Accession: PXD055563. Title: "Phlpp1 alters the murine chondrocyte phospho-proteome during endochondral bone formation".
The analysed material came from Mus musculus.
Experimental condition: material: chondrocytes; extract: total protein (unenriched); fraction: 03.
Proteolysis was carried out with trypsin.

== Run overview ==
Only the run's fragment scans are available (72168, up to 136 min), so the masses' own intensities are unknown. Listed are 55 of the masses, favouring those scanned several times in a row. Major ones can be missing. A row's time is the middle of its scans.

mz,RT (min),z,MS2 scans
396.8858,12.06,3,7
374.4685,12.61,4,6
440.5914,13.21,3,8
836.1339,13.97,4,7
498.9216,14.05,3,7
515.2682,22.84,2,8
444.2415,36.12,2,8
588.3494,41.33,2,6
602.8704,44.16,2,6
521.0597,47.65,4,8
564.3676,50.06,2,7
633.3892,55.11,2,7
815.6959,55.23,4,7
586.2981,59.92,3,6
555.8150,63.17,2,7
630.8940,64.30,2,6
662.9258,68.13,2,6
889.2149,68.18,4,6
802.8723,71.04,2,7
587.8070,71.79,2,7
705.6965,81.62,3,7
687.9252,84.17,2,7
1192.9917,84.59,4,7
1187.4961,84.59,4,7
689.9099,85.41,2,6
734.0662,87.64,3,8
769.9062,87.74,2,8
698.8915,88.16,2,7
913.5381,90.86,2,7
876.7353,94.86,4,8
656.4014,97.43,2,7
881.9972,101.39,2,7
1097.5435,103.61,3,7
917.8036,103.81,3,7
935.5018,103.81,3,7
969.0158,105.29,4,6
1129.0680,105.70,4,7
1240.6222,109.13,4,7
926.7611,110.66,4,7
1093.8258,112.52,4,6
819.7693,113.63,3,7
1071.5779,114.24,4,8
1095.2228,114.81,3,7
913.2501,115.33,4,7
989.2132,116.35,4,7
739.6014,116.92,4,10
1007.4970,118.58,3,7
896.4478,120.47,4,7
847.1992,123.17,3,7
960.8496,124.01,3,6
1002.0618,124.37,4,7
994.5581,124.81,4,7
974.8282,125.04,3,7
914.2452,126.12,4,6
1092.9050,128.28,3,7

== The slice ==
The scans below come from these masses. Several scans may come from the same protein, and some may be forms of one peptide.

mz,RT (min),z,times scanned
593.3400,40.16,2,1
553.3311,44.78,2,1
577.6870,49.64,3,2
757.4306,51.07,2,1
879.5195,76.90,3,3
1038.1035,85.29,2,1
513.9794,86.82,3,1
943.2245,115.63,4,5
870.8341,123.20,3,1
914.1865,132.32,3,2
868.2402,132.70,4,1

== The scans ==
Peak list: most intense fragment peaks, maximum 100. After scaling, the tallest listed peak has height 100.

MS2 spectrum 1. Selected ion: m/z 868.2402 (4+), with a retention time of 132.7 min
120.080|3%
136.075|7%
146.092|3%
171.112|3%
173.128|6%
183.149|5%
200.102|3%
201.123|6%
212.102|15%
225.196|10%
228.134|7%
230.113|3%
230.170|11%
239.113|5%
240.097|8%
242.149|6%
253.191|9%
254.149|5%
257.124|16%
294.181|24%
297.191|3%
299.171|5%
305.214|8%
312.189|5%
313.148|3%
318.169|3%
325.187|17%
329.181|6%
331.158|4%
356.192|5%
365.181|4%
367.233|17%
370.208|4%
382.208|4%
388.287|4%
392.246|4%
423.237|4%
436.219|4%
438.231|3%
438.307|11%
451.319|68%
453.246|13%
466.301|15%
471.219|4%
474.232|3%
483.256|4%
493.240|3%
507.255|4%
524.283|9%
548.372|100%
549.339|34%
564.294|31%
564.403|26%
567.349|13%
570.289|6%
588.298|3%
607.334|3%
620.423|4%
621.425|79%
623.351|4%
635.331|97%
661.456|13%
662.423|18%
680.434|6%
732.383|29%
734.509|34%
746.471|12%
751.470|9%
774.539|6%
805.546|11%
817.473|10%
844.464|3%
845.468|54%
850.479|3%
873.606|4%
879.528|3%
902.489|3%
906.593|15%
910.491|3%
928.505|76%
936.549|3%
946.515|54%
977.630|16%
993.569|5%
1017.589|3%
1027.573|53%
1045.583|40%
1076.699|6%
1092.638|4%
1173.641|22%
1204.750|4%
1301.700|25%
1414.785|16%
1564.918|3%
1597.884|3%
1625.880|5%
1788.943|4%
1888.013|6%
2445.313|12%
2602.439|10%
Assignments:
| m/z | ion |
|---|---|
| 635.331 | b(4) |
| 621.425 | y(3) |
| 928.505 | b(7)-H2O |
| 451.319 | y(1) |
| 845.468 | b(6) |
| 946.515 | b(7) |
| 1027.573 | b(8)-H2O |
| 1045.583 | b(8) |
| 734.509 | y(4) |
| 564.294 | b(3) |
| 732.383 | b(5) |
| 564.403 | y(2) |
| 1301.700 | b(10) |
| 294.181 | int. PIT-H2O |
| 1173.641 | b(9) |
| 977.630 | y(7) |
| 257.124 | int. QQ |
| 1414.785 | b(11) |
| 212.102 | int. GTA-H2O |
| 906.593 | y(6) |
| 805.546 | y(5) |
| 817.473 | a(6) |
| 305.214 | tag ion |
| 228.134 | int. VQ |
| 136.075 | immonium Y |
| 1888.013 | b(16)-H2O |
| 1076.699 | y(8) |
| 329.181 | int. TVQ |
| 173.128 | int. TV-CO |
| 201.123 | int. TV |
| 242.149 | int. QL |
| 299.171 | int. QLG |
| 312.189 | int. PIT |
| 356.192 | int. VQQ |
| 1625.880 | b(14)-H2O |
| 1204.750 | y(10) |
| 392.246 | b(1) |
| 1788.943 | b(15)-H2O |
| 370.208 | int. QQL |
| 331.158 | int. ATTG |
| 607.334 | a(4) |
| 230.113 | int. GTA |
| 1564.918 | y(14) |
| 1017.589 | a(8) |
| 171.112 | int. LG |
Best match: (tmtpro)-SGDAPITVQQLGTAYVSATTGAVATALGLK(tmtpro) - 99%
Source protein: Sideroflexin-3 (Sfxn3, Q91V61)

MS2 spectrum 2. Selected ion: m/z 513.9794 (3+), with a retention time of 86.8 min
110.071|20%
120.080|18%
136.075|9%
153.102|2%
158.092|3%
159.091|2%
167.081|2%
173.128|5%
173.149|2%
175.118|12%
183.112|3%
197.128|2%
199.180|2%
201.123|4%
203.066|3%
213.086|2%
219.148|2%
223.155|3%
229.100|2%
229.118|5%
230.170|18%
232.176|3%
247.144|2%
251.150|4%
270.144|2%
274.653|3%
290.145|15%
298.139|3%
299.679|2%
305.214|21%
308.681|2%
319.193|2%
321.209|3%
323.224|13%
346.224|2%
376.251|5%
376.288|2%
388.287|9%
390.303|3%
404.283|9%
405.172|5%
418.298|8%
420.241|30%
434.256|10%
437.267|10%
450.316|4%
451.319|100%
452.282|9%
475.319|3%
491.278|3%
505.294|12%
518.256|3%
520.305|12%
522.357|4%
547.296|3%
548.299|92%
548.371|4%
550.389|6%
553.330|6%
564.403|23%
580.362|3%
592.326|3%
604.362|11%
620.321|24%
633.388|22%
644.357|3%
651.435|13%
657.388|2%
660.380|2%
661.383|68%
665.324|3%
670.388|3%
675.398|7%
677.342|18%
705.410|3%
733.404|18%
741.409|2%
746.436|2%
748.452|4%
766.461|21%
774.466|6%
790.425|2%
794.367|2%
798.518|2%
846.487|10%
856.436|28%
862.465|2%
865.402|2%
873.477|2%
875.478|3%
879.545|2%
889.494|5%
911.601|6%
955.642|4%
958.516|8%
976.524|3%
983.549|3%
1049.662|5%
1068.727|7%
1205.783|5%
Assignments:
| m/z | ion |
|---|---|
| 451.319 | y(1) |
| 548.299 | b(2) |
| 661.383 | b(3) |
| 420.241 | b(1) |
| 564.403 | y(2) |
| 633.388 | a(3) |
| 766.461 | y(4) |
| 305.214 | tag ion |
| 651.435 | y(3) |
| 520.305 | a(2) |
| 958.516 | b(6)-H2O |
| 774.466 | b(4) |
| 173.128 | int. SL-CO |
| 229.118 | int. ID |
| 889.494 | b(5) |
| 201.123 | int. SL |
| 748.452 | y(4)-H2O |
| 203.066 | int. DS |
| 183.112 | int. SL-H2O |
| 976.524 | b(6) |
| 644.357 | b(3)-NH3 |
| 879.545 | y(5) |
Best match: (tmtpro)-DQIIDSLK(tmtpro) - 99%
Source protein: SCY1-like protein 2 (Scyl2, Q8CFE4)

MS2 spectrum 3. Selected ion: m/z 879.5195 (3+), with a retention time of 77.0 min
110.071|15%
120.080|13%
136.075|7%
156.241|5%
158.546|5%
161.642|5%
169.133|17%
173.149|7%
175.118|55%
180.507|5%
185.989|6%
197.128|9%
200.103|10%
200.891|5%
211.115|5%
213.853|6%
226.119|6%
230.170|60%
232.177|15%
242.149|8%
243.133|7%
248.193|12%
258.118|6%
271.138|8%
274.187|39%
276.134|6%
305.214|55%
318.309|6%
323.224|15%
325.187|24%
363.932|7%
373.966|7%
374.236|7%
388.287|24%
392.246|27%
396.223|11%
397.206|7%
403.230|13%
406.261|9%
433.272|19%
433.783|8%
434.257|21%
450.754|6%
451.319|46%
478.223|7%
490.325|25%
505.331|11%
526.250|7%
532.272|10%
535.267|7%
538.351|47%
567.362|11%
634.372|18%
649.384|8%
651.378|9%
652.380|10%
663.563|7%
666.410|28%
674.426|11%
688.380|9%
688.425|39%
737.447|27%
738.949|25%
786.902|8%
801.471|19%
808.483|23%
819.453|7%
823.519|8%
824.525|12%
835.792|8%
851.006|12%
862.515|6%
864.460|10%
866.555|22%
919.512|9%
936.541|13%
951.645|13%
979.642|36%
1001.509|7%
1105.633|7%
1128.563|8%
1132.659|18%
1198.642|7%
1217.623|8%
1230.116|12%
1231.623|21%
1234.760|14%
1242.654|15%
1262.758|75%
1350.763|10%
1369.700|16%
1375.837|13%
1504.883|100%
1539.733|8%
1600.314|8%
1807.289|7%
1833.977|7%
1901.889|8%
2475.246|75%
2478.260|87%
Assignments:
| m/z | ion |
|---|---|
| 1504.883 | b(8) |
| 1262.758 | b(6) |
| 305.214 | tag ion |
| 538.351 | y(2) |
| 451.319 | y(1) |
| 688.425 | b(7)++ |
| 979.642 | b(3) |
| 666.410 | y(3) |
| 737.447 | y(4) |
| 490.325 | b(3)++ |
| 325.187 | int. PVQ |
| 808.483 | y(5) |
| 866.555 | b(2) |
| 434.257 | b(1) |
| 801.471 | b(9)++ |
| 1132.659 | y(8) |
| 1234.760 | a(6) |
| 951.645 | a(3) |
| 936.541 | y(6) |
| 1375.837 | b(7) |
| 851.006 | b(10)++ |
| 567.362 | b(5)++ |
| 396.223 | int. PVQA |
| 919.512 | y(6)-NH3 |
| 406.261 | a(1) |
| 271.138 | int. QAA |
| 433.783 | b(2)++ |
| 649.384 | y(3)-NH3 |
| 526.250 | int. PGELE |
| 397.206 | int. LPGE |
Best match: (tmtpro)-EK(tmtpro)LPGELEPVQAAQSK(tmtpro) - 99%
Source protein: Eukaryotic translation initiation factor 3 subunit G (Eif3g, Q9Z1D1)

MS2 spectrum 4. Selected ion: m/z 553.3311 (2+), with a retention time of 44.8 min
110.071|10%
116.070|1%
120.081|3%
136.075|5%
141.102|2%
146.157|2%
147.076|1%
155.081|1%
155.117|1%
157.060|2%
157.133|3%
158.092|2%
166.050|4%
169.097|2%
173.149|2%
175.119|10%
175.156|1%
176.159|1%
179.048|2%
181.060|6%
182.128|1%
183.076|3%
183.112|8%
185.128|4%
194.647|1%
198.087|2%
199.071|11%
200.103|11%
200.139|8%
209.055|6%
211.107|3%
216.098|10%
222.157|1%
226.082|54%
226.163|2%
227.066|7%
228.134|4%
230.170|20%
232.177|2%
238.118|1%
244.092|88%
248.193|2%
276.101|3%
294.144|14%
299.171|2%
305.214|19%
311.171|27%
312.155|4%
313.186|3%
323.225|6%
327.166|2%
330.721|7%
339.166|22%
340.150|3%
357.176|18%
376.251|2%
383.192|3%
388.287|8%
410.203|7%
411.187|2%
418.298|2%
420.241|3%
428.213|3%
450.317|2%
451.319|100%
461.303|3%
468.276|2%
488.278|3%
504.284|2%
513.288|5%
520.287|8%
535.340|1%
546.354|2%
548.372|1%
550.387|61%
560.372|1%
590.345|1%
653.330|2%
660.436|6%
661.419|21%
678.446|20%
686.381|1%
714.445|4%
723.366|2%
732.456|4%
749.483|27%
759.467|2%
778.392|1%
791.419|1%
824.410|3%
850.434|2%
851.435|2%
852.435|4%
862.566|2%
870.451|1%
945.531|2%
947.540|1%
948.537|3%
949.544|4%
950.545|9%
Assignments:
| m/z | ion |
|---|---|
| 451.319 | y(1) |
| 244.092 | b(2) |
| 550.387 | y(2) |
| 226.082 | b(2)-H2O |
| 749.483 | y(4) |
| 339.166 | b(3)-H2O |
| 661.419 | y(3)-NH3 |
| 678.446 | y(3) |
| 305.214 | tag ion |
| 357.176 | b(3) |
| 200.103 | int. AQ |
| 216.098 | a(2) |
| 200.139 | int. NI-CO |
| 227.066 | b(2)-NH3 |
| 410.203 | b(4)-H2O |
| 660.436 | y(3)-H2O |
| 185.128 | int. IA |
| 732.456 | y(4)-NH3 |
| 228.134 | int. NI |
| 313.186 | int. IAQ |
| 428.213 | b(4) |
| 157.133 | int. IA-CO |
| 340.150 | b(3)-NH3 |
| 299.171 | int. NIA |
| 411.187 | b(4)-NH3 |
| 862.566 | y(5) |
Best match: ENIAQVK(tmtpro) - 98%
Source protein: Sushi domain containing 5 (Susd5, G3UW60)

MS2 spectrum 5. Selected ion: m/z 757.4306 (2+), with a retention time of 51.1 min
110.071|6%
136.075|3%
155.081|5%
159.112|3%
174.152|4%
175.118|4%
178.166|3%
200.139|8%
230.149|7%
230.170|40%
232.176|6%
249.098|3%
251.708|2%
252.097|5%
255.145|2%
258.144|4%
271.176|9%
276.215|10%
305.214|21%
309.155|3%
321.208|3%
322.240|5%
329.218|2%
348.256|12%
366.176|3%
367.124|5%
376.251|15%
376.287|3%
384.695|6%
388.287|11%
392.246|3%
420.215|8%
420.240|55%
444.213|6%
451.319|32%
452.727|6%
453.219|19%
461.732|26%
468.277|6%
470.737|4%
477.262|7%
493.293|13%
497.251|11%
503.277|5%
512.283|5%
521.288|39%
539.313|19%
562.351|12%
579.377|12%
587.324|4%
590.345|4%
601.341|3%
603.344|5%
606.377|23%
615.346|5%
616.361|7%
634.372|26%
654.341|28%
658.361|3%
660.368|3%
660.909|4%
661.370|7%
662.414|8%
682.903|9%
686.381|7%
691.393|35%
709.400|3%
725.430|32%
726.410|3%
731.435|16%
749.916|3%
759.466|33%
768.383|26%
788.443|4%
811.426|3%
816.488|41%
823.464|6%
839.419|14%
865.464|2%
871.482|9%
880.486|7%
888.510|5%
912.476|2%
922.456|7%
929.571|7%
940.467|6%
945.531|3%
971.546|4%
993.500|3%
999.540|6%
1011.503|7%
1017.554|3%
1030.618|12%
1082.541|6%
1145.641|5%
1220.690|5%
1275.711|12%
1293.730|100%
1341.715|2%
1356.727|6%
Assignments:
| m/z | ion |
|---|---|
| 420.240 | b(1) |
| 816.488 | y(5)-CH4SO |
| 521.288 | b(2) |
| 691.393 | b(4) |
| 759.466 | y(4)-CH4SO |
| 725.430 | precursor-CH4SO++ |
| 451.319 | y(1) |
| 634.372 | b(3) |
| 606.377 | a(3) |
| 305.214 | tag ion |
| 493.293 | a(2) |
| 1030.618 | y(7)-CH4SO |
| 579.377 | y(2) |
| 562.351 | y(2)-NH3 |
| 871.482 | b(6)-CH4SO |
| 662.414 | y(3)-CH4SO |
| 929.571 | y(6)-CH4SO |
| 880.486 | y(5) |
| 616.361 | b(3)-H2O |
| 823.464 | y(4) |
| 999.540 | b(7)-CH4SO |
| 503.277 | b(2)-H2O |
| 788.443 | b(5) |
| 392.246 | a(1) |
| 726.410 | y(3) |
Best match: (tmtpro)-DTLGPM(ox)QK(tmtpro) - 99%
Source protein: Eukaryotic translation initiation factor 3 subunit G (Eif3g, Q9Z1D1)

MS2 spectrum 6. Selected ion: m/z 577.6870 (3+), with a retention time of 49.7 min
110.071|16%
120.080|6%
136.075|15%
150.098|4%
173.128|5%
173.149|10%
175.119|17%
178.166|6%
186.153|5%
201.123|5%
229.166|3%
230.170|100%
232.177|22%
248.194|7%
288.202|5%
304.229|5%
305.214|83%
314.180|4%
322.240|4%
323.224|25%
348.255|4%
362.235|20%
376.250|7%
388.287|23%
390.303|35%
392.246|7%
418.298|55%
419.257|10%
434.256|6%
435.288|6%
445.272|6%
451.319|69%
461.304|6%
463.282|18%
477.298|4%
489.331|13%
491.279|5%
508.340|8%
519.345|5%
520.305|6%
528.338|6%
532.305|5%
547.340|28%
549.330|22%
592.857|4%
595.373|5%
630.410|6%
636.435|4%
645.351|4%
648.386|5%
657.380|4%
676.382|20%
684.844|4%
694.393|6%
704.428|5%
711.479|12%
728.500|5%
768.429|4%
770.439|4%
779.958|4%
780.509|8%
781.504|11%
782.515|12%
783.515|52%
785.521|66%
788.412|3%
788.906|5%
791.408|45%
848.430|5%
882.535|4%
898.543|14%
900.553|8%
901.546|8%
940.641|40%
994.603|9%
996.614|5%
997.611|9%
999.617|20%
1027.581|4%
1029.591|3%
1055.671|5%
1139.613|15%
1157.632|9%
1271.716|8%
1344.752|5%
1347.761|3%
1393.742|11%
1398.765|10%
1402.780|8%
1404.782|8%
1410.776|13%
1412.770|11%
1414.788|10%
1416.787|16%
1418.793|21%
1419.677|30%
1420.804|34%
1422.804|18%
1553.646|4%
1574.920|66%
Assignments:
| m/z | ion |
|---|---|
| 305.214 | tag ion |
| 451.319 | y(1) |
| 418.298 | b(1) |
| 791.408 | b(4) |
| 940.641 | y(3) |
| 390.303 | a(1) |
| 547.340 | b(2) |
| 676.382 | b(3) |
| 528.338 | y(4)++ |
| 519.345 | a(2) |
| 1055.671 | y(4) |
| 848.430 | b(5) |
| 648.386 | a(3) |
| 657.380 | y(6)++ |
| 592.857 | y(5)++ |
Best match: (tmtpro)-IEEDGK(tmtpro)K(tmtpro) - 99%
Source protein: Eukaryotic translation initiation factor 3 subunit G (Eif3g, Q9Z1D1)

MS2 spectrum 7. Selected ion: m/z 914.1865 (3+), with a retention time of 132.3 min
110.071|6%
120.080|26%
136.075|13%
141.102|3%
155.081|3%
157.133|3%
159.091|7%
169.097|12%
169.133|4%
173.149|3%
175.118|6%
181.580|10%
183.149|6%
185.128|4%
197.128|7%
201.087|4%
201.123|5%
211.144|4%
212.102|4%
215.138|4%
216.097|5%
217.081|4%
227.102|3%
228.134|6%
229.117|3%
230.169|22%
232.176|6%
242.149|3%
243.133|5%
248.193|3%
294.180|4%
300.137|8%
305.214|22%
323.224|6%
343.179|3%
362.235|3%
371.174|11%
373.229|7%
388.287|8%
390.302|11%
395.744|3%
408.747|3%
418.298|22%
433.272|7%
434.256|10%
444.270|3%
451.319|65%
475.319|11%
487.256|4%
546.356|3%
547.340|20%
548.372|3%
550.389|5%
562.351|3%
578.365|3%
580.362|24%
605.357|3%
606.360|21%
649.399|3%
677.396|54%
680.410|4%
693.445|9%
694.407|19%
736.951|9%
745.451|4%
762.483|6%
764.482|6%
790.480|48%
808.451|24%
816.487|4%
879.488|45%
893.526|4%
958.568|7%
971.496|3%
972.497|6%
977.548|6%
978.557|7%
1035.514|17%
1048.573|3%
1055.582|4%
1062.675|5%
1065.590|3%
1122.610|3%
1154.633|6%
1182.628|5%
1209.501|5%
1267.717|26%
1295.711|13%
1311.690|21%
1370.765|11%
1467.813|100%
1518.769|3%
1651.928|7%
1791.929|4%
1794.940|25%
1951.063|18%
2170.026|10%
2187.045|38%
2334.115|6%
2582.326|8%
Assignments: -
Best match: no reliable match

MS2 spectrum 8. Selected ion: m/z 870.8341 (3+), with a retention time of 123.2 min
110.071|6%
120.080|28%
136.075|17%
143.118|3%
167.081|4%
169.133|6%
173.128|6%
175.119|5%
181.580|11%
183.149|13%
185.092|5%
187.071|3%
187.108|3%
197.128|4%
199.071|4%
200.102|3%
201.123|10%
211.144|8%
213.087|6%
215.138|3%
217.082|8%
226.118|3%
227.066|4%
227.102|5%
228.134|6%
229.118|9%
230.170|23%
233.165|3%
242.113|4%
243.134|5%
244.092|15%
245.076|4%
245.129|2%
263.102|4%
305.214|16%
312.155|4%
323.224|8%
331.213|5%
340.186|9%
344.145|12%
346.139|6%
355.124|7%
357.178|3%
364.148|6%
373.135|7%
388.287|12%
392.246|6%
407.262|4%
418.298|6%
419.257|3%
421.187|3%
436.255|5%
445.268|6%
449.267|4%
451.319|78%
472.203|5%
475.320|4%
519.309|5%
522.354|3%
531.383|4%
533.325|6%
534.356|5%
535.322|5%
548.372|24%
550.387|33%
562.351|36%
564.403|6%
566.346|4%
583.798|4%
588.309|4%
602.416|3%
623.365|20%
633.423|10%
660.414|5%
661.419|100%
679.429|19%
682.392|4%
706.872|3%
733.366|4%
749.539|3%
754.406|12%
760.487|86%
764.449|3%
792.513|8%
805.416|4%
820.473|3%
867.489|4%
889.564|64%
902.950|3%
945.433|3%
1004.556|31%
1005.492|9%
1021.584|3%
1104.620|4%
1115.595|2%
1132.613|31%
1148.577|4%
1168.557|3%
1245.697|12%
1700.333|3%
Assignments:
| m/z | ion |
|---|---|
| 661.419 | b(4) |
| 760.487 | b(5) |
| 451.319 | y(1) |
| 889.564 | y(5) |
| 562.351 | b(3) |
| 550.387 | y(2) |
| 1004.556 | b(7) |
| 1132.613 | b(8) |
| 120.080 | immonium F |
| 679.429 | y(3) |
| 305.214 | tag ion |
| 244.092 | int. DQ |
| 183.149 | int. LP-CO |
| 344.145 | int. VED |
| 1245.697 | b(9) |
| 633.423 | a(4) |
| 201.123 | int. VE-CO |
| 340.186 | int. PLE |
| 229.118 | int. VE |
| 211.144 | int. LP |
| 792.513 | y(4) |
| 217.082 | int. DT |
| 373.135 | int. EDQ |
| 355.124 | int. EDQ-H2O |
| 392.246 | b(1) |
| 346.139 | int. FDT-H2O |
| 364.148 | int. FDT |
| 534.356 | a(3) |
| 472.203 | int. VEDQ |
| 243.134 | int. LE |
| 331.213 | y(3)-H2O++ |
| 197.128 | int. TL-H2O |
| 199.071 | int. DT-H2O |
| 245.076 | int. ED |
| 1104.620 | a(8) |
| 449.267 | b(2) |
| 263.102 | int. FD |
| 227.066 | int. ED-H2O |
| 357.178 | int. DQL |
| 215.138 | int. TL |
| 1115.595 | b(8)-NH3 |
Best match: (tmtpro)-SGLVVEDQLFDTLPLEVK(tmtpro) - 99%
Source protein: Volume-regulated anion channel subunit LRRC8D (Lrrc8d, Q8BGR2)

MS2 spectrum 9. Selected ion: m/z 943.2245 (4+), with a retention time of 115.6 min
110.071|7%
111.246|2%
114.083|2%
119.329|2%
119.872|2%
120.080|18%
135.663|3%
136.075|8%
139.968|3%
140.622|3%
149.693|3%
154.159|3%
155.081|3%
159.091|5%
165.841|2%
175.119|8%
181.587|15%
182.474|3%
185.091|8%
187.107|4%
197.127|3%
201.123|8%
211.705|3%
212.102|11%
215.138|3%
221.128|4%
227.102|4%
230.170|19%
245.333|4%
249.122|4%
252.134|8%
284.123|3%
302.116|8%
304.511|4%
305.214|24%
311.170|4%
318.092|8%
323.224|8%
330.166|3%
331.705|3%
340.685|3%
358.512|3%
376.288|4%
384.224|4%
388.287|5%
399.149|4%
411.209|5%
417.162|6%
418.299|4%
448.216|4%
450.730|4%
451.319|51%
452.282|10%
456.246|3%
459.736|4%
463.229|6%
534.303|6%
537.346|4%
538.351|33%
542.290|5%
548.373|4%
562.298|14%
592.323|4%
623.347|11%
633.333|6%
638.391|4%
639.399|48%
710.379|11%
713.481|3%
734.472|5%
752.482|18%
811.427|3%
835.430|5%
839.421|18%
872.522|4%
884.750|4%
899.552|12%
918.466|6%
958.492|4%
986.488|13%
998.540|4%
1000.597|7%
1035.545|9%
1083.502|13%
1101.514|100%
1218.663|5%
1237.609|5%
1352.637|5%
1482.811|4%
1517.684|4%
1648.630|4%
Assignments:
| m/z | ion |
|---|---|
| 1101.514 | b(7) |
| 451.319 | y(1) |
| 639.399 | y(3) |
| 538.351 | y(2) |
| 305.214 | tag ion |
| 120.080 | immonium F |
| 752.482 | y(4) |
| 839.421 | b(5) |
| 562.298 | int. PPGPNV |
| 1083.502 | b(7)-H2O |
| 986.488 | b(6) |
| 899.552 | y(5) |
| 623.347 | b(3) |
| 212.102 | int. PN |
| 710.379 | b(4) |
| 452.282 | b(1) |
| 252.134 | int. PPG |
| 201.123 | int. TV |
| 318.092 | int. SDD |
| 1000.597 | y(6) |
| 463.229 | int. PPGPN |
| 417.162 | int. VSDD |
| 1352.637 | b(10) |
| 734.472 | y(4)-H2O |
| 1218.663 | y(8) |
| 958.492 | a(6) |
| 249.122 | int. TF |
| 311.170 | int. PNV |
| 187.107 | int. VS |
| 221.128 | int. TF-CO |
| 215.138 | int. IT |
| 155.081 | int. PG |
| 811.427 | a(5) |
| 197.127 | int. IT-H2O |
Best match: (tmtpro)-FGNSEFDPPGPNVATTTVSDDVSMTFITSK(tmtpro) - 90%
Source protein: Eukaryotic translation initiation factor 3 subunit G (Eif3g, Q9Z1D1)

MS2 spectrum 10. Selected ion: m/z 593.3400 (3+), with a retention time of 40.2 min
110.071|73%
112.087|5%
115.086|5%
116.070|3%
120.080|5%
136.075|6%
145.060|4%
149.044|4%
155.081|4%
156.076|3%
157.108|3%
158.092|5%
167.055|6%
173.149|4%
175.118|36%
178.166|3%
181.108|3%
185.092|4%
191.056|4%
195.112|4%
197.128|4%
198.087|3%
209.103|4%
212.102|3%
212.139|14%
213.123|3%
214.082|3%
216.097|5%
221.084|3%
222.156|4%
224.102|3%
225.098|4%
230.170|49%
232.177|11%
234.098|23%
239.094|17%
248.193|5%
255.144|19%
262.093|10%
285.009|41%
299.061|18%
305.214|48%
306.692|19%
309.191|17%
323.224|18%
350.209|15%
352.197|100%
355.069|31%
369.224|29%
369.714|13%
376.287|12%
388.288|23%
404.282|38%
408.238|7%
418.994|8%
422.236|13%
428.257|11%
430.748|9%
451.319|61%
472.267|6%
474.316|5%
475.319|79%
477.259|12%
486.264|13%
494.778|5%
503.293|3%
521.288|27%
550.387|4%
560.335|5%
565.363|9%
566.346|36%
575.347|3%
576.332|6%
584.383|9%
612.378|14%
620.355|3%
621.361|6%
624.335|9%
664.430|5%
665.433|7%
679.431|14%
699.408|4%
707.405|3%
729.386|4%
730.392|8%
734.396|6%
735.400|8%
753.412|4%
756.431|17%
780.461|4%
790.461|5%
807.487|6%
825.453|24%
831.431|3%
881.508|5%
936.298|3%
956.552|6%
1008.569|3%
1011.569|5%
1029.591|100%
Assignments:
| m/z | ion |
|---|---|
| 475.319 | b(2) |
| 110.071 | immonium H |
| 451.319 | y(1) |
| 305.214 | tag ion |
| 404.282 | b(1) |
| 566.346 | y(2) |
| 825.453 | b(6)-H2O |
| 306.692 | b(3)++ |
| 756.431 | b(5) |
| 350.209 | b(4)++ |
| 679.431 | y(3) |
| 612.378 | b(3) |
| 369.714 | b(5)-H2O++ |
| 486.264 | b(7)++ |
| 422.236 | b(6)++ |
| 477.259 | b(7)-H2O++ |
| 376.287 | a(1) |
| 584.383 | a(3) |
| 807.487 | y(4) |
| 790.461 | y(4)-NH3 |
| 699.408 | b(4) |
Best match: (tmtpro)-VAHSGSQQIDK(tmtpro) - 99%
Source protein: SCY1-like protein 2 (Scyl2, Q8CFE4)

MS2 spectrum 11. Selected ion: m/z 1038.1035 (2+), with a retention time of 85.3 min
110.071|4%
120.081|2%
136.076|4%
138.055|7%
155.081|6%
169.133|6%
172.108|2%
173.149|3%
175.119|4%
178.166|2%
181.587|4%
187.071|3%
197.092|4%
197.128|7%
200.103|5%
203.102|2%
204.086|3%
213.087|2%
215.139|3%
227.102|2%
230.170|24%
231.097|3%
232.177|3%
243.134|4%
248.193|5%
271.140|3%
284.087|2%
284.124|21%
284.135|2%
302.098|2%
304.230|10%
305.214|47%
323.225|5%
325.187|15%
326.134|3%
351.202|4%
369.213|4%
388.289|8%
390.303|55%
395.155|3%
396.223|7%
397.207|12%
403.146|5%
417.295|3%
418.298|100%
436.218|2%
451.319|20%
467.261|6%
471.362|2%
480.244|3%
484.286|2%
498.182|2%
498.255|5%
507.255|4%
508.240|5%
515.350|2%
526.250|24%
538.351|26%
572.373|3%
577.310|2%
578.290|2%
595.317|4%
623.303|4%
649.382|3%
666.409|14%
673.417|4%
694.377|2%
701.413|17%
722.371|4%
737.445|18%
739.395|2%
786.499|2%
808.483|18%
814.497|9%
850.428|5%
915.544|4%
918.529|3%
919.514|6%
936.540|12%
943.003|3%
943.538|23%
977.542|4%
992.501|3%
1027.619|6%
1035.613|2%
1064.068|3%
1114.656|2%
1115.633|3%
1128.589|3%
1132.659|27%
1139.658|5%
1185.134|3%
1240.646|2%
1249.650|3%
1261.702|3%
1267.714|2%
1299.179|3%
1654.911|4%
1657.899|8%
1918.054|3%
Relative to scan 3, this peptide measures about 561.34 Da lighter. Shared peaks include scan 3's y(1), y(2), y(3), y(4), y(5), y(6) and y(8). Moved by the same mass: that scan's b(3) to 418.298 (b(1) here), b(6) to 701.413 (b(4) here), b(7) to 814.497 (b(5) here), b(8) to 943.538 (b(6) here).
Assignments:
| m/z | ion |
|---|---|
| 418.298 | b(1) |
| 390.303 | a(1) |
| 305.214 | tag ion |
| 1132.659 | y(8) |
| 538.351 | y(2) |
| 526.250 | int. PGELE |
| 943.538 | b(6) |
| 284.124 | int. PGE |
| 451.319 | y(1) |
| 808.483 | y(5) |
| 737.445 | y(4) |
| 701.413 | b(4) |
| 325.187 | int. PVQ |
| 666.409 | y(3) |
| 936.540 | y(6) |
| 397.207 | int. PGEL |
| 814.497 | b(5) |
| 1657.899 | y(13) |
| 197.128 | int. PV |
| 396.223 | int. PVQA |
| 155.081 | int. PG |
| 169.133 | int. PV-CO |
| 467.261 | int. PVQAA |
| 919.514 | y(6)-NH3 |
| 1139.658 | b(8) |
| 200.103 | int. QA |
| 623.303 | int. PGELEP |
| 673.417 | a(4) |
| 915.544 | a(6) |
| 595.317 | int. PVQAAQ |
| 243.134 | int. EL |
| 649.382 | y(3)-NH3 |
| 1115.633 | y(8)-NH3 |
| 271.140 | int. QAA |
| 918.529 | y(6)-H2O |
| 1261.702 | y(9) |
| 187.071 | int. GE |
| 572.373 | b(3) |
| 215.139 | int. EL-CO |
| 172.108 | int. QA-CO |
| 1035.613 | y(7) |
| 1114.656 | y(8)-H2O |
| 1267.714 | b(9) |
| 227.102 | int. EP |
| 786.499 | a(5) |
| 515.350 | b(2) |
Best match: (tmtpro)-LPGELEPVQAAQSK(tmtpro) - 99%
Source protein: Eukaryotic translation initiation factor 3 subunit G (Eif3g, Q9Z1D1)

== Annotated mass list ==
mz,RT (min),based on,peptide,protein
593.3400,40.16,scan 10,(tmtpro)-VAHSGSQQIDK(tmtpro),Scyl2
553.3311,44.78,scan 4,ENIAQVK(tmtpro),Susd5
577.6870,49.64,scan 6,(tmtpro)-IEEDGK(tmtpro)K(tmtpro),Eif3g
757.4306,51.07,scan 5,(tmtpro)-DTLGPM(ox)QK(tmtpro),Eif3g
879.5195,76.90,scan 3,(tmtpro)-EK(tmtpro)LPGELEPVQAAQSK(tmtpro),Eif3g
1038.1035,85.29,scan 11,(tmtpro)-LPGELEPVQAAQSK(tmtpro),Eif3g
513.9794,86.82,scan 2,(tmtpro)-DQIIDSLK(tmtpro),Scyl2
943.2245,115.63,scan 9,(tmtpro)-FGNSEFDPPGPNVATTTVSDDVSMTFITSK(tmtpro),Eif3g
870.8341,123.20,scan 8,(tmtpro)-SGLVVEDQLFDTLPLEVK(tmtpro),Lrrc8d
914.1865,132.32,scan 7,no label,-
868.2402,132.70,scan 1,(tmtpro)-SGDAPITVQQLGTAYVSATTGAVATALGLK(tmtpro),Sfxn3

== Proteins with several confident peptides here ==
- Scans 2 and 10: 2 peptides of SCY1-like protein 2 (Scyl2, Q8CFE4). These scans cover residues 80-87 and 637-647 of its 930 residues.
- Scans 3, 5, 6, 9 and 11: 5 peptides of Eukaryotic translation initiation factor 3 subunit G (Eif3g, Q9Z1D1). These scans cover residues 72-78, 105-134, 173-180 and 194-209 of its 320 residues.